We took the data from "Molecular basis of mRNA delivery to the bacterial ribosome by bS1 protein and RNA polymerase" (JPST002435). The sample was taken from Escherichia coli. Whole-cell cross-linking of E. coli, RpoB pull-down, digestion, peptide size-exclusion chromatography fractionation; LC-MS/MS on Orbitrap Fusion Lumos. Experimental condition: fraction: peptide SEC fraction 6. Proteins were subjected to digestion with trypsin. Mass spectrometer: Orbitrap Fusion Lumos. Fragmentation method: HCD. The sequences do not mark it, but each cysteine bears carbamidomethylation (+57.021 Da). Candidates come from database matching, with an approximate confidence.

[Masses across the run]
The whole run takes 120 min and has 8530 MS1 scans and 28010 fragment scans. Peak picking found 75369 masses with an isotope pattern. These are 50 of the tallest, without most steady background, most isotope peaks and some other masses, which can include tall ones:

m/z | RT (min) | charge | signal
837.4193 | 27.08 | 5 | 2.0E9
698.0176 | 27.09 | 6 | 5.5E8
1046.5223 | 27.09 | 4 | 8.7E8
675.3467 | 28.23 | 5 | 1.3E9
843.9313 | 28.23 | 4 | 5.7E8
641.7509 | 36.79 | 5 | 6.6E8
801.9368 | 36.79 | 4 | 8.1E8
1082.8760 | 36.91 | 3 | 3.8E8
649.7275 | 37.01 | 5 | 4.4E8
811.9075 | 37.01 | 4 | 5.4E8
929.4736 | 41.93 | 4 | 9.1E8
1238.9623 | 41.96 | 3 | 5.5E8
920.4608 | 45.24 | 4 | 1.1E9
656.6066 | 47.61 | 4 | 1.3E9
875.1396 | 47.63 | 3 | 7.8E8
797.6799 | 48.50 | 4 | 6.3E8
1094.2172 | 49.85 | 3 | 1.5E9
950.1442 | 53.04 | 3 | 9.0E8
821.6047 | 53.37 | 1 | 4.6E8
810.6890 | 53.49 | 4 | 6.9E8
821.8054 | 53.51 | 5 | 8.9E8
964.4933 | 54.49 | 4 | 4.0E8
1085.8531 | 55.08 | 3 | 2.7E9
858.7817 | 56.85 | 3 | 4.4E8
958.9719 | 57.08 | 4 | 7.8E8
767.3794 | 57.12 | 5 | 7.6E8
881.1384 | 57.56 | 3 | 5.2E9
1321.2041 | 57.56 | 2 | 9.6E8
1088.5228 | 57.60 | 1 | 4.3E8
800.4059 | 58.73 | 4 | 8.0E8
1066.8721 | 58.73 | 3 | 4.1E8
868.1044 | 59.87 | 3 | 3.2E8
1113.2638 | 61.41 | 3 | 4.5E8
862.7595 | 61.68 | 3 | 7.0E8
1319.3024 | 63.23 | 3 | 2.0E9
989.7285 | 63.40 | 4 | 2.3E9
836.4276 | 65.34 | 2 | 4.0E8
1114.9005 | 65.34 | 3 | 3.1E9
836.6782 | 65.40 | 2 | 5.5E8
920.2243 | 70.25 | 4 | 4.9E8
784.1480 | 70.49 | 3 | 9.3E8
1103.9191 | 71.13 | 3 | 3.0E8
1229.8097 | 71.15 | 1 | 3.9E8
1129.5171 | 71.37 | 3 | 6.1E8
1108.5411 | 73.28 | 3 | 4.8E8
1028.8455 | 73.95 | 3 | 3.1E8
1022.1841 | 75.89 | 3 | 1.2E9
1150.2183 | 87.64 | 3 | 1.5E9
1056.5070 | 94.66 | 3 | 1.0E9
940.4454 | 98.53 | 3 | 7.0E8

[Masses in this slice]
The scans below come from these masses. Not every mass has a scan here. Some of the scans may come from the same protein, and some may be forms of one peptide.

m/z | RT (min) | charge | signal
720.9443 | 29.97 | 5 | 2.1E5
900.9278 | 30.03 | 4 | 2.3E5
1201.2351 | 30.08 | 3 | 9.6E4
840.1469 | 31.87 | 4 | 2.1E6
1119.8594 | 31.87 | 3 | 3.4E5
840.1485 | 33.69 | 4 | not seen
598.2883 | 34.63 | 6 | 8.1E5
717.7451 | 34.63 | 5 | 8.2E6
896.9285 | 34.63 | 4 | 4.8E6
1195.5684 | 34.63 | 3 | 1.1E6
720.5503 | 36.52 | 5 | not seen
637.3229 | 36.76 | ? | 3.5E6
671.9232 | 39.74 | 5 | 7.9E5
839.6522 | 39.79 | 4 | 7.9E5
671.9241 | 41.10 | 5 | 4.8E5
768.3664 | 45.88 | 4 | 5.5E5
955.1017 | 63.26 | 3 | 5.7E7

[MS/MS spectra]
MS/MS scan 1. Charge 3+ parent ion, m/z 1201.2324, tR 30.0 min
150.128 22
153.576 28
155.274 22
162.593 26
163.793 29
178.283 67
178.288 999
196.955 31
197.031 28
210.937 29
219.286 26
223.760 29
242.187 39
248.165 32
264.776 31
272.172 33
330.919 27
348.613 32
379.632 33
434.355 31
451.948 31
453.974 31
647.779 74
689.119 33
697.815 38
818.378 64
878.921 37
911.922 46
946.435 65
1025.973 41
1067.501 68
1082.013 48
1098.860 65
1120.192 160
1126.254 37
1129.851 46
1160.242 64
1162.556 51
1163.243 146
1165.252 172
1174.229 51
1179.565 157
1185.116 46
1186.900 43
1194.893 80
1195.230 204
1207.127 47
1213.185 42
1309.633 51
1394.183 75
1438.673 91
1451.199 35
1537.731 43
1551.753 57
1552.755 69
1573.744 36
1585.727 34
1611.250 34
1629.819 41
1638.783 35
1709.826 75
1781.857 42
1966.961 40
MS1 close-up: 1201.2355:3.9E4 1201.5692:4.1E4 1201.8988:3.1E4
Sequences that fit: {"DKHM[Oxidation]TADAAAHEVIEGQASALEELDDEYLKER at M+1": "toss-up, 60%", "DKHM[Oxidation]TADAAAHEVIEGQ[Deamidated]ASALEELDDEYLKER": "long shot, 20%"}
The 1 Da shift has two readings: isotope or deamidation.
Source protein: Phosphoenolpyruvate-protein phosphotransferase (ptsI, P08839), if the peptide is right
Ions assigned, assuming the first:
150.128 22 n/a
153.576 28 n/a
155.274 22 n/a
162.593 26 n/a
163.793 29 n/a
178.283 67 n/a
178.288 999 n/a
196.955 31 n/a
197.031 28 n/a
210.937 29 n/a
219.286 26 n/a
223.760 29 n/a
242.187 39 n/a
248.165 32 n/a
264.776 31 n/a
272.172 33 n/a
330.919 27 n/a
348.613 32 n/a
379.632 33 n/a
434.355 31 n/a
451.948 31 n/a
453.974 31 n/a
647.779 74 b12++
689.119 33 n/a
697.815 38 n/a
818.378 64 b15++
878.921 37 n/a
911.922 46 n/a
946.435 65 b18++
1025.973 41 n/a
1067.501 68 y8
1082.013 48 b21++
1098.860 65 n/a
1120.192 160 n/a
1126.254 37 n/a
1129.851 46 n/a
1160.242 64 n/a
1162.556 51 y31+++
1163.243 146 n/a
1165.252 172 n/a
1174.229 51 n/a
1179.565 157 precursor-CH4SO+++
1185.116 46 n/a
1186.900 43 n/a
1194.893 80 precursor-H2O+++
1195.230 204 precursor-NH3+++
1207.127 47 n/a
1213.185 42 n/a
1309.633 51 y10
1394.183 75 n/a
1438.673 91 y11
1451.199 35 y26++
1537.731 43 n/a
1551.753 57 y12
1552.755 69 y12 M+1
1573.744 36 n/a
1585.727 34 n/a
1611.250 34 n/a
1629.819 41 n/a
1638.783 35 n/a
1709.826 75 y14
1781.857 42 n/a
1966.961 40 n/a

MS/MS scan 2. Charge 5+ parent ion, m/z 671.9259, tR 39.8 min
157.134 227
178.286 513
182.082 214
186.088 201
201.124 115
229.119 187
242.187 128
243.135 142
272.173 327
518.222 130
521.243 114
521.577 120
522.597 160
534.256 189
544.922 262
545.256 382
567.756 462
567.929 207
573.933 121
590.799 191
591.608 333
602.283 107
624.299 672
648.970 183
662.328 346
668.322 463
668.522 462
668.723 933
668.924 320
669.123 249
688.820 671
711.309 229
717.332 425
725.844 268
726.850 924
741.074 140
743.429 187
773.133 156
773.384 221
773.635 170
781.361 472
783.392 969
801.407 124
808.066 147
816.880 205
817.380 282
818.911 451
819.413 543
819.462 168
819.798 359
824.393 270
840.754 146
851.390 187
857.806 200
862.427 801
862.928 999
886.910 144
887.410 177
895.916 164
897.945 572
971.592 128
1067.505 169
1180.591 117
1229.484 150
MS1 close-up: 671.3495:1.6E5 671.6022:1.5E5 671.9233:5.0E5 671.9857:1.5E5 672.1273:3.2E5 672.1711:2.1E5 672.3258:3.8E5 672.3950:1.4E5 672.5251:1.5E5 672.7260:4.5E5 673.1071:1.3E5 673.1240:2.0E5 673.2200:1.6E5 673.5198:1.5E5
Sequences that fit: {"HMTADAAAHEVIEGQASALEE[Methyl]LDDEYLKER": "long shot, 35%", "HMTADAAAHEVIEGQASALE[Methyl]ELDDEYLKER": "long shot, 5%"}
Too few site-determining ions to place the modification firmly.
Source protein: Phosphoenolpyruvate-protein phosphotransferase (ptsI, P08839), if the peptide is right
Ions assigned, assuming the first:
157.134 227 n/a
178.286 513 n/a
182.082 214 n/a
186.088 201 int GQ
201.124 115 int EV-CO
229.119 187 int EV
242.187 128 int LK
243.135 142 int IE
272.173 327 n/a
518.222 130 b10++
521.243 114 b15+++
521.577 120 b15+++ M+1
522.597 160 y12+++
534.256 189 y8++
544.922 262 b16+++
545.256 382 b16+++ M+1
567.756 462 b11++
567.929 207 n/a
573.933 121 b17+++
590.799 191 y9++
591.608 333 n/a
602.283 107 n/a
624.299 672 b12++
648.970 183 n/a
662.328 346 y10++
668.322 463 precursor-H2O^5
668.522 462 precursor-NH3^5
668.723 933 precursor-NH3^5 M+1
668.924 320 precursor-NH3^5 M+2
669.123 249 precursor-NH3^5 M+3
688.820 671 b13++
711.309 229 n/a
717.332 425 b14++
725.844 268 n/a
726.850 924 y11++
741.074 140 n/a
743.429 187 n/a
773.133 156 n/a
773.384 221 n/a
773.635 170 n/a
781.361 472 b15++
783.392 969 y12++
801.407 124 n/a
808.066 147 n/a
816.880 205 b16++
817.380 282 b16++ M+1
818.911 451 y13++
819.413 543 y13++ M+1
819.462 168 n/a
819.798 359 n/a
824.393 270 n/a
840.754 146 n/a
851.390 187 b17-H2O++
857.806 200 n/a
862.427 801 y14++
862.928 999 y14++ M+1
886.910 144 b18-H2O++
887.410 177 b18-H2O++ M+1
895.916 164 b18++
897.945 572 y15++
971.592 128 n/a
1067.505 169 y8
1180.591 117 y9
1229.484 150 n/a

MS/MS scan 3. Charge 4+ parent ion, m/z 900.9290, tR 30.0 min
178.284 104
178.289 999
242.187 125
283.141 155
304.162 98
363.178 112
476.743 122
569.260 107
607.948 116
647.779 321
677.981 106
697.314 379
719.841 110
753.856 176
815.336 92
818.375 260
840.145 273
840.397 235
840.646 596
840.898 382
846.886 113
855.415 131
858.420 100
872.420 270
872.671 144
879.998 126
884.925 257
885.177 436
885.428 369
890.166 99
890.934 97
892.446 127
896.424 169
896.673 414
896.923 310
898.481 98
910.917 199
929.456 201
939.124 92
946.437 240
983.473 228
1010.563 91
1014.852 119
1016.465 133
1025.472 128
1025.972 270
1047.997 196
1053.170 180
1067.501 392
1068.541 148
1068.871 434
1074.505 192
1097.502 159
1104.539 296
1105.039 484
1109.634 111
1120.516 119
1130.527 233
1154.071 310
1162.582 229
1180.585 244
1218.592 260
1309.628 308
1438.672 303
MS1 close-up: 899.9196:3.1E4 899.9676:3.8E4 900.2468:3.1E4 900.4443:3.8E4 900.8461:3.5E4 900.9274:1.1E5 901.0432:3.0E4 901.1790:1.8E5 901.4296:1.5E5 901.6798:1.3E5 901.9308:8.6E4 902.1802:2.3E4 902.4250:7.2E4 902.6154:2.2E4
Sequences that fit: {"DKHM[Oxidation]TADAAAHEVIEGQASALEELDDEYLKER": "near certain, 99%"}
Source protein: Phosphoenolpyruvate-protein phosphotransferase (ptsI, P08839)
Ions assigned:
178.284 104 n/a
178.289 999 n/a
242.187 125 int LK
283.141 155 n/a
304.162 98 y2
363.178 112 b3-H2O
476.743 122 y7++
569.260 107 n/a
607.948 116 n/a
647.779 321 b12++
677.981 106 n/a
697.314 379 b13++
719.841 110 y11++
753.856 176 b14++
815.336 92 b7
818.375 260 b15++
840.145 273 y30++++
840.397 235 y30++++ M+1
840.646 596 y30++++ M+2
840.898 382 y30++++ M+3
846.886 113 b16++
855.415 131 y14++
858.420 100 y22+++
872.420 270 n/a
872.671 144 n/a
879.998 126 n/a
884.925 257 precursor-CH4SO++++
885.177 436 precursor-CH4SO++++ M+1
885.428 369 precursor-CH4SO++++ M+2
890.166 99 n/a
890.934 97 y15++
892.446 127 n/a
896.424 169 precursor-H2O++++
896.673 414 precursor-NH3++++
896.923 310 precursor-NH3++++ M+1
898.481 98 n/a
910.917 199 b17++
929.456 201 y25+++
939.124 92 n/a
946.437 240 b18++
983.473 228 y17++
1010.563 91 n/a
1014.852 119 n/a
1016.465 133 b20-H2O++
1025.472 128 b20++
1025.972 270 b20++ M+1
1047.997 196 y18++
1053.170 180 n/a
1067.501 392 y8
1068.541 148 n/a
1068.871 434 n/a
1074.505 192 n/a
1097.502 159 n/a
1104.539 296 y19++
1105.039 484 y19++ M+1
1109.634 111 n/a
1120.516 119 n/a
1130.527 233 n/a
1154.071 310 y20++
1162.582 229 y9-H2O
1180.585 244 y9
1218.592 260 y21++
1309.628 308 y10
1438.672 303 y11

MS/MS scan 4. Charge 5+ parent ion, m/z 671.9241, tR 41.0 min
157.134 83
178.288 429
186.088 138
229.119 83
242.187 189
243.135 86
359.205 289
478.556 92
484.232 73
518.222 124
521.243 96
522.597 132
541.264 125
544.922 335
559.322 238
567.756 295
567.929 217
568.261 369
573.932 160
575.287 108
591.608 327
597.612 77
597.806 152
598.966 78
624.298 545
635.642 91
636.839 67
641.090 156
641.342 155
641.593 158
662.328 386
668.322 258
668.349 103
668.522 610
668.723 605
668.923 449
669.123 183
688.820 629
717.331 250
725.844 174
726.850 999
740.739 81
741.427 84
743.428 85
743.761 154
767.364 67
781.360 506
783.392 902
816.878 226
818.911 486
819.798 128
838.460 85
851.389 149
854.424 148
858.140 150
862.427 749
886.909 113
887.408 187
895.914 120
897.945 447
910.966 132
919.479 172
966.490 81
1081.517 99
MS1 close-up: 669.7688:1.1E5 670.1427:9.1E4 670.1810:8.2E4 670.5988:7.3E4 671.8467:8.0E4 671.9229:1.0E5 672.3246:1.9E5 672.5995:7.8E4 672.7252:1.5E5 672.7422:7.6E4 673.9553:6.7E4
Sequences that fit: {"HMTADAAAHEVIEGQASALEELDDEYLKE[Methyl]R": "long shot, 15%", "HMTADAAAHEVIEGQASALEELDDE[Methyl]YLKER": "long shot, 15%", "HMTADAAAHEVIEGQASALEELDD[Methyl]EYLKER": "long shot, 5%"}
Too few site-determining ions to place the modification firmly.
Source protein: Phosphoenolpyruvate-protein phosphotransferase (ptsI, P08839), if the peptide is right
Ions assigned, assuming the first:
157.134 83 n/a
178.288 429 n/a
186.088 138 int GQ
229.119 83 int EV
242.187 189 int LK
243.135 86 int IE
359.205 289 n/a
478.556 92 b14+++
484.232 73 n/a
518.222 124 b10++
521.243 96 b15+++
522.597 132 y12+++
541.264 125 y8++
544.922 335 b16+++
559.322 238 n/a
567.756 295 b11++
567.929 217 n/a
568.261 369 b11++ M+1
573.932 160 b17+++
575.287 108 y14+++
591.608 327 n/a
597.612 77 b18+++
597.806 152 y9++
598.966 78 y15+++
624.298 545 b12++
635.642 91 n/a
636.839 67 n/a
641.090 156 n/a
641.342 155 n/a
641.593 158 n/a
662.328 386 y10++
668.322 258 precursor-H2O^5
668.349 103 n/a
668.522 610 precursor-NH3^5
668.723 605 precursor-NH3^5 M+1
668.923 449 precursor-NH3^5 M+2
669.123 183 precursor-NH3^5 M+3
688.820 629 b13++
717.331 250 b14++
725.844 174 n/a
726.850 999 y11++
740.739 81 n/a
741.427 84 n/a
743.428 85 n/a
743.761 154 n/a
767.364 67 n/a
781.360 506 b15++
783.392 902 y12++
816.878 226 b16++
818.911 486 y13++
819.798 128 n/a
838.460 85 n/a
851.389 149 b17-H2O++
854.424 148 n/a
858.140 150 n/a
862.427 749 y14++
886.909 113 b18-H2O++
887.408 187 b18-NH3++
895.914 120 b18++
897.945 447 y15++
910.966 132 n/a
919.479 172 n/a
966.490 81 y7
1081.517 99 y8

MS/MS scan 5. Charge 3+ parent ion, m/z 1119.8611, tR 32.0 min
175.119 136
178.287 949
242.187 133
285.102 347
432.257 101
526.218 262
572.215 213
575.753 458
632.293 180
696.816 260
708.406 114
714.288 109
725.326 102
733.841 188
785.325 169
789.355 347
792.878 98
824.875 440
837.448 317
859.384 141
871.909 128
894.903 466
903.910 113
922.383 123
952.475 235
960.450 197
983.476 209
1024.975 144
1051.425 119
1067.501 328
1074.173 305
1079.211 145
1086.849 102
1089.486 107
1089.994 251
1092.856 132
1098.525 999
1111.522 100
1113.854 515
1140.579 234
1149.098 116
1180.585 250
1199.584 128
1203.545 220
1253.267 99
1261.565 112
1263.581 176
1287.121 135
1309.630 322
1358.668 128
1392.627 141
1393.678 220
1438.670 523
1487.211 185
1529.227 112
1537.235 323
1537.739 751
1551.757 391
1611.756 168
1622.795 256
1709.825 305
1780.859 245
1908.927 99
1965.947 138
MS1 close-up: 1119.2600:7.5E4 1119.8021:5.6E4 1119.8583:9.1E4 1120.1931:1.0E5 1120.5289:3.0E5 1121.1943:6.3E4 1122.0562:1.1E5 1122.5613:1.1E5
Relative to scan 3, the neutral mass is about 243.13 Da lighter. Shared peaks include scan 3's y8, y9, y10, y11 and y17++. Moved by the same mass, divided by the ion's charge: that scan's b7 to 572.215 (b5 here), b12++ to 526.218 (b10++ here), b13++ to 575.753 (b11++ here), b14++ to 632.293 (b12++ here), b15++ to 696.816 (b13++ here).
Sequences that fit: {"HM[Oxidation]TADAAAHEVIEGQASALEELDDEYLKER": "near certain, 99%"}
Source protein: Phosphoenolpyruvate-protein phosphotransferase (ptsI, P08839)
Ions assigned:
175.119 136 y1
178.287 949 n/a
242.187 133 int LK
285.102 347 b2
432.257 101 y3
526.218 262 b10++
572.215 213 b5
575.753 458 b11++
632.293 180 b12++
696.816 260 b13++
708.406 114 y5
714.288 109 b7
725.326 102 b14++
733.841 188 n/a
785.325 169 b8
789.355 347 b15++
792.878 98 n/a
824.875 440 b16++
837.448 317 y6
859.384 141 b17-H2O++
871.909 128 n/a
894.903 466 b18-H2O++
903.910 113 b18++
922.383 123 b9
952.475 235 y7
960.450 197 b19++
983.476 209 y17++
1024.975 144 b20++
1051.425 119 b10
1067.501 328 y8
1074.173 305 y29+++
1079.211 145 n/a
1086.849 102 n/a
1089.486 107 b21++
1089.994 251 b21++ M+1
1092.856 132 n/a
1098.525 999 precursor-CH4SO+++
1111.522 100 n/a
1113.854 515 precursor-H2O+++
1140.579 234 n/a
1149.098 116 n/a
1180.585 250 y9
1199.584 128 b12-CH4SO
1203.545 220 b23++
1253.267 99 n/a
1261.565 112 n/a
1263.581 176 b12
1287.121 135 y22++
1309.630 322 y10
1358.668 128 n/a
1392.627 141 b13
1393.678 220 y25++
1438.670 523 y11
1487.211 185 n/a
1529.227 112 n/a
1537.235 323 y28++
1537.739 751 y28++ M+1
1551.757 391 y12
1611.756 168 n/a
1622.795 256 y13
1709.825 305 y14
1780.859 245 y15
1908.927 99 y16
1965.947 138 y17

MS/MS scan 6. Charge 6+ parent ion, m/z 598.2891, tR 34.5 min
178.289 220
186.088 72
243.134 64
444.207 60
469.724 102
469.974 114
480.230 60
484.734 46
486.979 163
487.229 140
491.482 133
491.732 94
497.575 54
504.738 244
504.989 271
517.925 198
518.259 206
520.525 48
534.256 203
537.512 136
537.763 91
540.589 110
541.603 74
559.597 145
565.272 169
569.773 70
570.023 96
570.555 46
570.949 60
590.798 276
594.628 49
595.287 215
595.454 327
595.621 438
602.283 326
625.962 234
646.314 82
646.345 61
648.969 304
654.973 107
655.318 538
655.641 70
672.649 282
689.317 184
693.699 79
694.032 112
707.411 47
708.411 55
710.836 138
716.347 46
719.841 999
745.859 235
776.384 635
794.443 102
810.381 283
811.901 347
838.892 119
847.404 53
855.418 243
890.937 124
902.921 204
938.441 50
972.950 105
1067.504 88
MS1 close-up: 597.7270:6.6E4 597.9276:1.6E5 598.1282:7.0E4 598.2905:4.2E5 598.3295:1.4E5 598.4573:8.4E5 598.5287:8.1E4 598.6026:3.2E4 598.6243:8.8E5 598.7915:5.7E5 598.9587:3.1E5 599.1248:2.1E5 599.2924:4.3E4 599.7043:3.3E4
Compared with scan 3, this peptide measures about 16.00 Da lighter. The peaks in common include scan 3's y8, y11++, y14++ and y15++. Shifted by that mass, divided by the ion's charge: scan 3's b13++ to 689.317, b14++ to 745.859, b15++ to 810.381, b16++ to 838.892, b17++ to 902.921.
Sequences that fit: {"DKHMTADAAAHEVIEGQASALEELDDEYLKER": "very likely, 90%"}
Source protein: Phosphoenolpyruvate-protein phosphotransferase (ptsI, P08839)
Ions assigned:
178.289 220 n/a
186.088 72 int GQ
243.134 64 int IE
444.207 60 n/a
469.724 102 n/a
469.974 114 n/a
480.230 60 y11+++
484.734 46 n/a
486.979 163 n/a
487.229 140 n/a
491.482 133 n/a
491.732 94 n/a
497.575 54 b14+++
504.738 244 n/a
504.989 271 n/a
517.925 198 y12+++
518.259 206 y12+++ M+1
520.525 48 n/a
534.256 203 y8++
537.512 136 n/a
537.763 91 n/a
540.589 110 b15+++
541.603 74 y13+++
559.597 145 b16+++
565.272 169 n/a
569.773 70 n/a
570.023 96 n/a
570.555 46 n/a
570.949 60 n/a
590.798 276 y9++
594.628 49 n/a
595.287 215 precursor-H2O^6
595.454 327 precursor-NH3^6
595.621 438 precursor-NH3^6 M+1
602.283 326 b17+++
625.962 234 b18+++
646.314 82 y10-H2O++
646.345 61 n/a
648.969 304 n/a
654.973 107 b19+++
655.318 538 y10++
655.641 70 n/a
672.649 282 n/a
689.317 184 b13++
693.699 79 n/a
694.032 112 n/a
707.411 47 n/a
708.411 55 y5
710.836 138 y11-H2O++
716.347 46 b21+++
719.841 999 y11++
745.859 235 b14++
776.384 635 y12++
794.443 102 n/a
810.381 283 b15++
811.901 347 y13++
838.892 119 b16++
847.404 53 n/a
855.418 243 y14++
890.937 124 y15++
902.921 204 b17++
938.441 50 b18++
972.950 105 b19-H2O++
1067.504 88 y8

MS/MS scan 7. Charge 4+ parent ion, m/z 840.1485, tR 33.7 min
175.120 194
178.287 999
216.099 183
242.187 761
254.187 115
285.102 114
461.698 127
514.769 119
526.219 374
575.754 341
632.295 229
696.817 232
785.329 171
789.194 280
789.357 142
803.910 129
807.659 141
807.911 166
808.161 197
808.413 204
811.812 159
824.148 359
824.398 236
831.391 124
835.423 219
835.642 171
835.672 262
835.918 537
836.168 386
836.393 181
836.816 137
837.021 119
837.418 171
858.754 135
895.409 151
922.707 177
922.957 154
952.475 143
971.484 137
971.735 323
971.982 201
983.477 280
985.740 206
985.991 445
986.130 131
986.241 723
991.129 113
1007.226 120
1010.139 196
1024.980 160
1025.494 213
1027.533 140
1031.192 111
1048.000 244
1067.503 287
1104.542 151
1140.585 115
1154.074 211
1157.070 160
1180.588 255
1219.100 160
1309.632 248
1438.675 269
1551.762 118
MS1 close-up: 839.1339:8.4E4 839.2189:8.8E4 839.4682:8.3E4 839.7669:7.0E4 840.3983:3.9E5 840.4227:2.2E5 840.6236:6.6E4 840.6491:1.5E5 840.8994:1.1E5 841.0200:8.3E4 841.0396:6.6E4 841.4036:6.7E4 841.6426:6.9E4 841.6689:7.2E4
Same neutral mass as scan 5, at another charge, but 2 min later. Shared peaks include scan 5's y1, y7, y8, y9, y10, y11, y12 and y17++.
Sequences that fit: {"HM[Oxidation]TADAAAHEVIEGQASALEELDDEYLKER": "near certain, 99%"}
Source protein: Phosphoenolpyruvate-protein phosphotransferase (ptsI, P08839)
Ions assigned:
175.120 194 y1
178.287 999 n/a
216.099 183 n/a
242.187 761 n/a
254.187 115 n/a
285.102 114 b2
461.698 127 b9++
514.769 119 n/a
526.219 374 b10++
575.754 341 b11++
632.295 229 b12++
696.817 232 b13++
785.329 171 b8
789.194 280 n/a
789.357 142 b15++
803.910 129 n/a
807.659 141 n/a
807.911 166 n/a
808.161 197 n/a
808.413 204 n/a
811.812 159 n/a
824.148 359 precursor-CH4SO++++
824.398 236 precursor-CH4SO++++ M+1
831.391 124 n/a
835.423 219 n/a
835.642 171 precursor-H2O++++
835.672 262 n/a
835.918 537 n/a
836.168 386 n/a
836.393 181 n/a
836.816 137 n/a
837.021 119 n/a
837.418 171 n/a
858.754 135 n/a
895.409 151 n/a
922.707 177 n/a
922.957 154 n/a
952.475 143 y7
971.484 137 n/a
971.735 323 n/a
971.982 201 n/a
983.477 280 y17++
985.740 206 n/a
985.991 445 n/a
986.130 131 n/a
986.241 723 n/a
991.129 113 n/a
1007.226 120 n/a
1010.139 196 n/a
1024.980 160 b20++
1025.494 213 n/a
1027.533 140 n/a
1031.192 111 n/a
1048.000 244 y18++
1067.503 287 y8
1104.542 151 y19++
1140.585 115 n/a
1154.074 211 y20++
1157.070 160 n/a
1180.588 255 y9
1219.100 160 n/a
1309.632 248 y10
1438.675 269 y11
1551.762 118 y12

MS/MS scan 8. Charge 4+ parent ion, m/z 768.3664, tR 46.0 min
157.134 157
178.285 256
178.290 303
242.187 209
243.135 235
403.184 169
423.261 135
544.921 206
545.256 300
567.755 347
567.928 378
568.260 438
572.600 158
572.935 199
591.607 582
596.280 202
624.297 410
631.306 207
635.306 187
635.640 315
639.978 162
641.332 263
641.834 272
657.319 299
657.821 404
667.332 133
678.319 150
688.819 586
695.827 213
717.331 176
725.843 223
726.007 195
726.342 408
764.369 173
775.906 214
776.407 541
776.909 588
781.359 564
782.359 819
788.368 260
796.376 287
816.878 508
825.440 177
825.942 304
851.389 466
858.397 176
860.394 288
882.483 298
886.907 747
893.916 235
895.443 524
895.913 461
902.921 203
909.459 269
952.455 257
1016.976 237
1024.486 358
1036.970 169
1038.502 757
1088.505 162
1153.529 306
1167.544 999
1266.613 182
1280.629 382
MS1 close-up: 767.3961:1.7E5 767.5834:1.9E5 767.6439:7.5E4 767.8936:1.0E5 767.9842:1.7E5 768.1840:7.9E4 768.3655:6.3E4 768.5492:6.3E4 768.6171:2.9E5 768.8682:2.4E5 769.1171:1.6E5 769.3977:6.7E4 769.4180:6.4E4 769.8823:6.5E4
Sequences that fit: {"HMTADAAAHEVIEGQASALEE[Methyl]LDDEYLK": "likely, 75%", "HMTADAAAHEVIEGQASALE[Methyl]ELDDEYLK": "long shot, 10%"}
Too few site-determining ions to place the modification firmly.
Source protein: Phosphoenolpyruvate-protein phosphotransferase (ptsI, P08839)
Ions assigned, assuming the first:
157.134 157 n/a
178.285 256 n/a
178.290 303 n/a
242.187 209 y2-H2O
243.135 235 int IE
403.184 169 n/a
423.261 135 y3
544.921 206 b16+++
545.256 300 b16+++ M+1
567.755 347 b11++
567.928 378 n/a
568.260 438 b11++ M+1
572.600 158 n/a
572.935 199 n/a
591.607 582 n/a
596.280 202 n/a
624.297 410 b12++
631.306 207 n/a
635.306 187 b19+++
635.640 315 b19+++ M+1
639.978 162 n/a
641.332 263 n/a
641.834 272 n/a
657.319 299 n/a
657.821 404 n/a
667.332 133 y5
678.319 150 b20+++
688.819 586 b13++
695.827 213 n/a
717.331 176 b14++
725.843 223 n/a
726.007 195 b21+++
726.342 408 b21+++ M+1
764.369 173 n/a
775.906 214 n/a
776.407 541 n/a
776.909 588 n/a
781.359 564 b15++
782.359 819 y6
788.368 260 n/a
796.376 287 n/a
816.878 508 b16++
825.440 177 n/a
825.942 304 n/a
851.389 466 b17-H2O++
858.397 176 n/a
860.394 288 b17++
882.483 298 n/a
886.907 747 b18-H2O++
893.916 235 n/a
895.443 524 y7
895.913 461 b18++
902.921 203 n/a
909.459 269 n/a
952.455 257 b19++
1016.976 237 b20++
1024.486 358 n/a
1036.970 169 n/a
1038.502 757 y8
1088.505 162 b21++
1153.529 306 n/a
1167.544 999 y9
1266.613 182 n/a
1280.629 382 y10

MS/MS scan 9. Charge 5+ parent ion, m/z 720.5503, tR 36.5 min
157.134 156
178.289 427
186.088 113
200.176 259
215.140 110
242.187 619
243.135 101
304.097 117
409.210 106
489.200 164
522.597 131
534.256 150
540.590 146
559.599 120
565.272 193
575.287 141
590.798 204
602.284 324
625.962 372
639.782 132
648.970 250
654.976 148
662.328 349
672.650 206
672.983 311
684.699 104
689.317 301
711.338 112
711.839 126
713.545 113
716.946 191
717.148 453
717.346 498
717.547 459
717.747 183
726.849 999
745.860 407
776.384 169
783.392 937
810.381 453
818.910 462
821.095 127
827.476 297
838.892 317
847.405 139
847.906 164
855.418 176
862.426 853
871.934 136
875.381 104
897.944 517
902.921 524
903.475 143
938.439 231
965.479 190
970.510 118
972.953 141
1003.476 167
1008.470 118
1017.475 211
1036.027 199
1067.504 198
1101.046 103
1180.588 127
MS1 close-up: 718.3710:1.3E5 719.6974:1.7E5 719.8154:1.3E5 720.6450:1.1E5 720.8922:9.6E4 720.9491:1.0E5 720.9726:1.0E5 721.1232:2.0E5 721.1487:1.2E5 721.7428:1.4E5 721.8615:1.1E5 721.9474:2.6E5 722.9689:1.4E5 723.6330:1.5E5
Sequences that fit: {"DKHMTADAAAHEVIEGQASALEE[Methyl]LDDEYLKER": "long shot, 35%"}
Source protein: Phosphoenolpyruvate-protein phosphotransferase (ptsI, P08839), if the peptide is right
Ions assigned:
157.134 156 n/a
178.289 427 n/a
186.088 113 int GQ
200.176 259 n/a
215.140 110 int IE-CO
242.187 619 int LK
243.135 101 int IE
304.097 117 n/a
409.210 106 n/a
489.200 164 n/a
522.597 131 y12+++
534.256 150 y8++
540.590 146 b15+++
559.599 120 b16+++
565.272 193 n/a
575.287 141 y14+++
590.798 204 y9++
602.284 324 b17+++
625.962 372 b18+++
639.782 132 b12++
648.970 250 n/a
654.976 148 b19+++
662.328 349 y10++
672.650 206 n/a
672.983 311 n/a
684.699 104 n/a
689.317 301 b13++
711.338 112 n/a
711.839 126 n/a
713.545 113 n/a
716.946 191 precursor-H2O^5
717.148 453 precursor-NH3^5
717.346 498 precursor-NH3^5 M+1
717.547 459 precursor-NH3^5 M+2
717.747 183 precursor-NH3^5 M+3
726.849 999 y11++
745.860 407 b14++
776.384 169 n/a
783.392 937 y12++
810.381 453 b15++
818.910 462 y13++
821.095 127 n/a
827.476 297 n/a
838.892 317 b16++
847.405 139 n/a
847.906 164 n/a
855.418 176 n/a
862.426 853 y14++
871.934 136 n/a
875.381 104 n/a
897.944 517 y15++
902.921 524 b17++
903.475 143 n/a
938.439 231 b18++
965.479 190 n/a
970.510 118 n/a
972.953 141 b19-H2O++
1003.476 167 n/a
1008.470 118 b20-H2O++
1017.475 211 b20++
1036.027 199 n/a
1067.504 198 y8
1101.046 103 n/a
1180.588 127 y9

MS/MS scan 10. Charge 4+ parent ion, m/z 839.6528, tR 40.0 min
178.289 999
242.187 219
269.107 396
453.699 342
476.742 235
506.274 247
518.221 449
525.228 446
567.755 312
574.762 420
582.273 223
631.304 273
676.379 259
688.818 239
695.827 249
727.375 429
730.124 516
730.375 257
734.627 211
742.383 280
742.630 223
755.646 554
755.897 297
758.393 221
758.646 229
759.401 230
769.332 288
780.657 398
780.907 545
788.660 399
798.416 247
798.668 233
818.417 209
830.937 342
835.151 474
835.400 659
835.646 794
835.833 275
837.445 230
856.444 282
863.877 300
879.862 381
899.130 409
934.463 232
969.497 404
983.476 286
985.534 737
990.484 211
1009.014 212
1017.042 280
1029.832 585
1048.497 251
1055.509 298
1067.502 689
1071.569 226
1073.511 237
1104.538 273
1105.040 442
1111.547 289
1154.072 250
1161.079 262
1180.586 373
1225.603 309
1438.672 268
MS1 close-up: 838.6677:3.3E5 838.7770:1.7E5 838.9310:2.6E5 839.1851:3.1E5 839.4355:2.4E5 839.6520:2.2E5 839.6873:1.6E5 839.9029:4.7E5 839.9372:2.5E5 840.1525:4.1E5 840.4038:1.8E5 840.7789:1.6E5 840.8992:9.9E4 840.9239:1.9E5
Sequences that fit: {"HMTADAAAHE[Methyl]VIEGQASALEELDDEYLKER": "long shot, 35%"}
Source protein: Phosphoenolpyruvate-protein phosphotransferase (ptsI, P08839), if the peptide is right
Ions assigned:
178.289 999 n/a
242.187 219 n/a
269.107 396 b2
453.699 342 b9++
476.742 235 y7++
506.274 247 n/a
518.221 449 n/a
525.228 446 b10++
567.755 312 n/a
574.762 420 b11++
582.273 223 n/a
631.304 273 b12++
676.379 259 n/a
688.818 239 n/a
695.827 249 b13++
727.375 429 n/a
730.124 516 n/a
730.375 257 n/a
734.627 211 n/a
742.383 280 n/a
742.630 223 n/a
755.646 554 n/a
755.897 297 n/a
758.393 221 n/a
758.646 229 n/a
759.401 230 n/a
769.332 288 b8
780.657 398 n/a
780.907 545 n/a
788.660 399 n/a
798.416 247 n/a
798.668 233 n/a
818.417 209 n/a
830.937 342 n/a
835.151 474 precursor-H2O++++
835.400 659 precursor-NH3++++
835.646 794 precursor-NH3++++ M+1
835.833 275 n/a
837.445 230 y6
856.444 282 n/a
863.877 300 n/a
879.862 381 n/a
899.130 409 n/a
934.463 232 y7-H2O
969.497 404 n/a
983.476 286 y17++
985.534 737 n/a
990.484 211 n/a
1009.014 212 n/a
1017.042 280 n/a
1029.832 585 y28+++
1048.497 251 n/a
1055.509 298 n/a
1067.502 689 y8
1071.569 226 n/a
1073.511 237 y29+++
1104.538 273 y19++
1105.040 442 y19++ M+1
1111.547 289 n/a
1154.072 250 y20++
1161.079 262 n/a
1180.586 373 y9
1225.603 309 y21++
1438.672 268 y11

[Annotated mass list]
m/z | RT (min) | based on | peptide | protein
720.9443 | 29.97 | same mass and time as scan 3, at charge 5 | DKHM[Oxidation]TADAAAHEVIEGQASALEELDDEYLKER | ptsI
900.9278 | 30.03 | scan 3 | DKHM[Oxidation]TADAAAHEVIEGQASALEELDDEYLKER | ptsI
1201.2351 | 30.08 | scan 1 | DKHM[Oxidation]TADAAAHEVIEGQASALEELDDEYLKER at M+1 (uncertain) | ptsI, if the peptide is right
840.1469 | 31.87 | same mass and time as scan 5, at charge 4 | HM[Oxidation]TADAAAHEVIEGQASALEELDDEYLKER | ptsI
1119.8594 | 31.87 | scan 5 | HM[Oxidation]TADAAAHEVIEGQASALEELDDEYLKER | ptsI
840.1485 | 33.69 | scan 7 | HM[Oxidation]TADAAAHEVIEGQASALEELDDEYLKER | ptsI
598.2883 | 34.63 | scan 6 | DKHMTADAAAHEVIEGQASALEELDDEYLKER | ptsI
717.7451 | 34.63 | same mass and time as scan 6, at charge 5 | DKHMTADAAAHEVIEGQASALEELDDEYLKER | ptsI
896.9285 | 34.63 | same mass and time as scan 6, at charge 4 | DKHMTADAAAHEVIEGQASALEELDDEYLKER | ptsI
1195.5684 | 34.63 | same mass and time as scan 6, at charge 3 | DKHMTADAAAHEVIEGQASALEELDDEYLKER | ptsI
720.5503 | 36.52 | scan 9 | DKHMTADAAAHEVIEGQASALEE[Methyl]LDDEYLKER (only a guess) | ptsI, if the peptide is right
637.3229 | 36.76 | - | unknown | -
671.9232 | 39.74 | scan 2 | HMTADAAAHEVIEGQASALEE[Methyl]LDDEYLKER (only a guess) | ptsI, if the peptide is right
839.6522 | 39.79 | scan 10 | HMTADAAAHE[Methyl]VIEGQASALEELDDEYLKER (only a guess) | ptsI, if the peptide is right
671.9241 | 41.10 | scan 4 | HMTADAAAHEVIEGQASALEELDDEYLKE[Methyl]R (only a guess) | ptsI, if the peptide is right
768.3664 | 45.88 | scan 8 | HMTADAAAHEVIEGQASALEE[Methyl]LDDEYLK (site uncertain) | ptsI
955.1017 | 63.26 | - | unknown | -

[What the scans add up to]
- Scans 3, 5, 6, 7 and 8: 3 peptides of Phosphoenolpyruvate-protein phosphotransferase (ptsI, P08839). These scans cover residues 95-126 of its 575 residues. Scans 1, 2, 4, 9 and 10 may belong here too.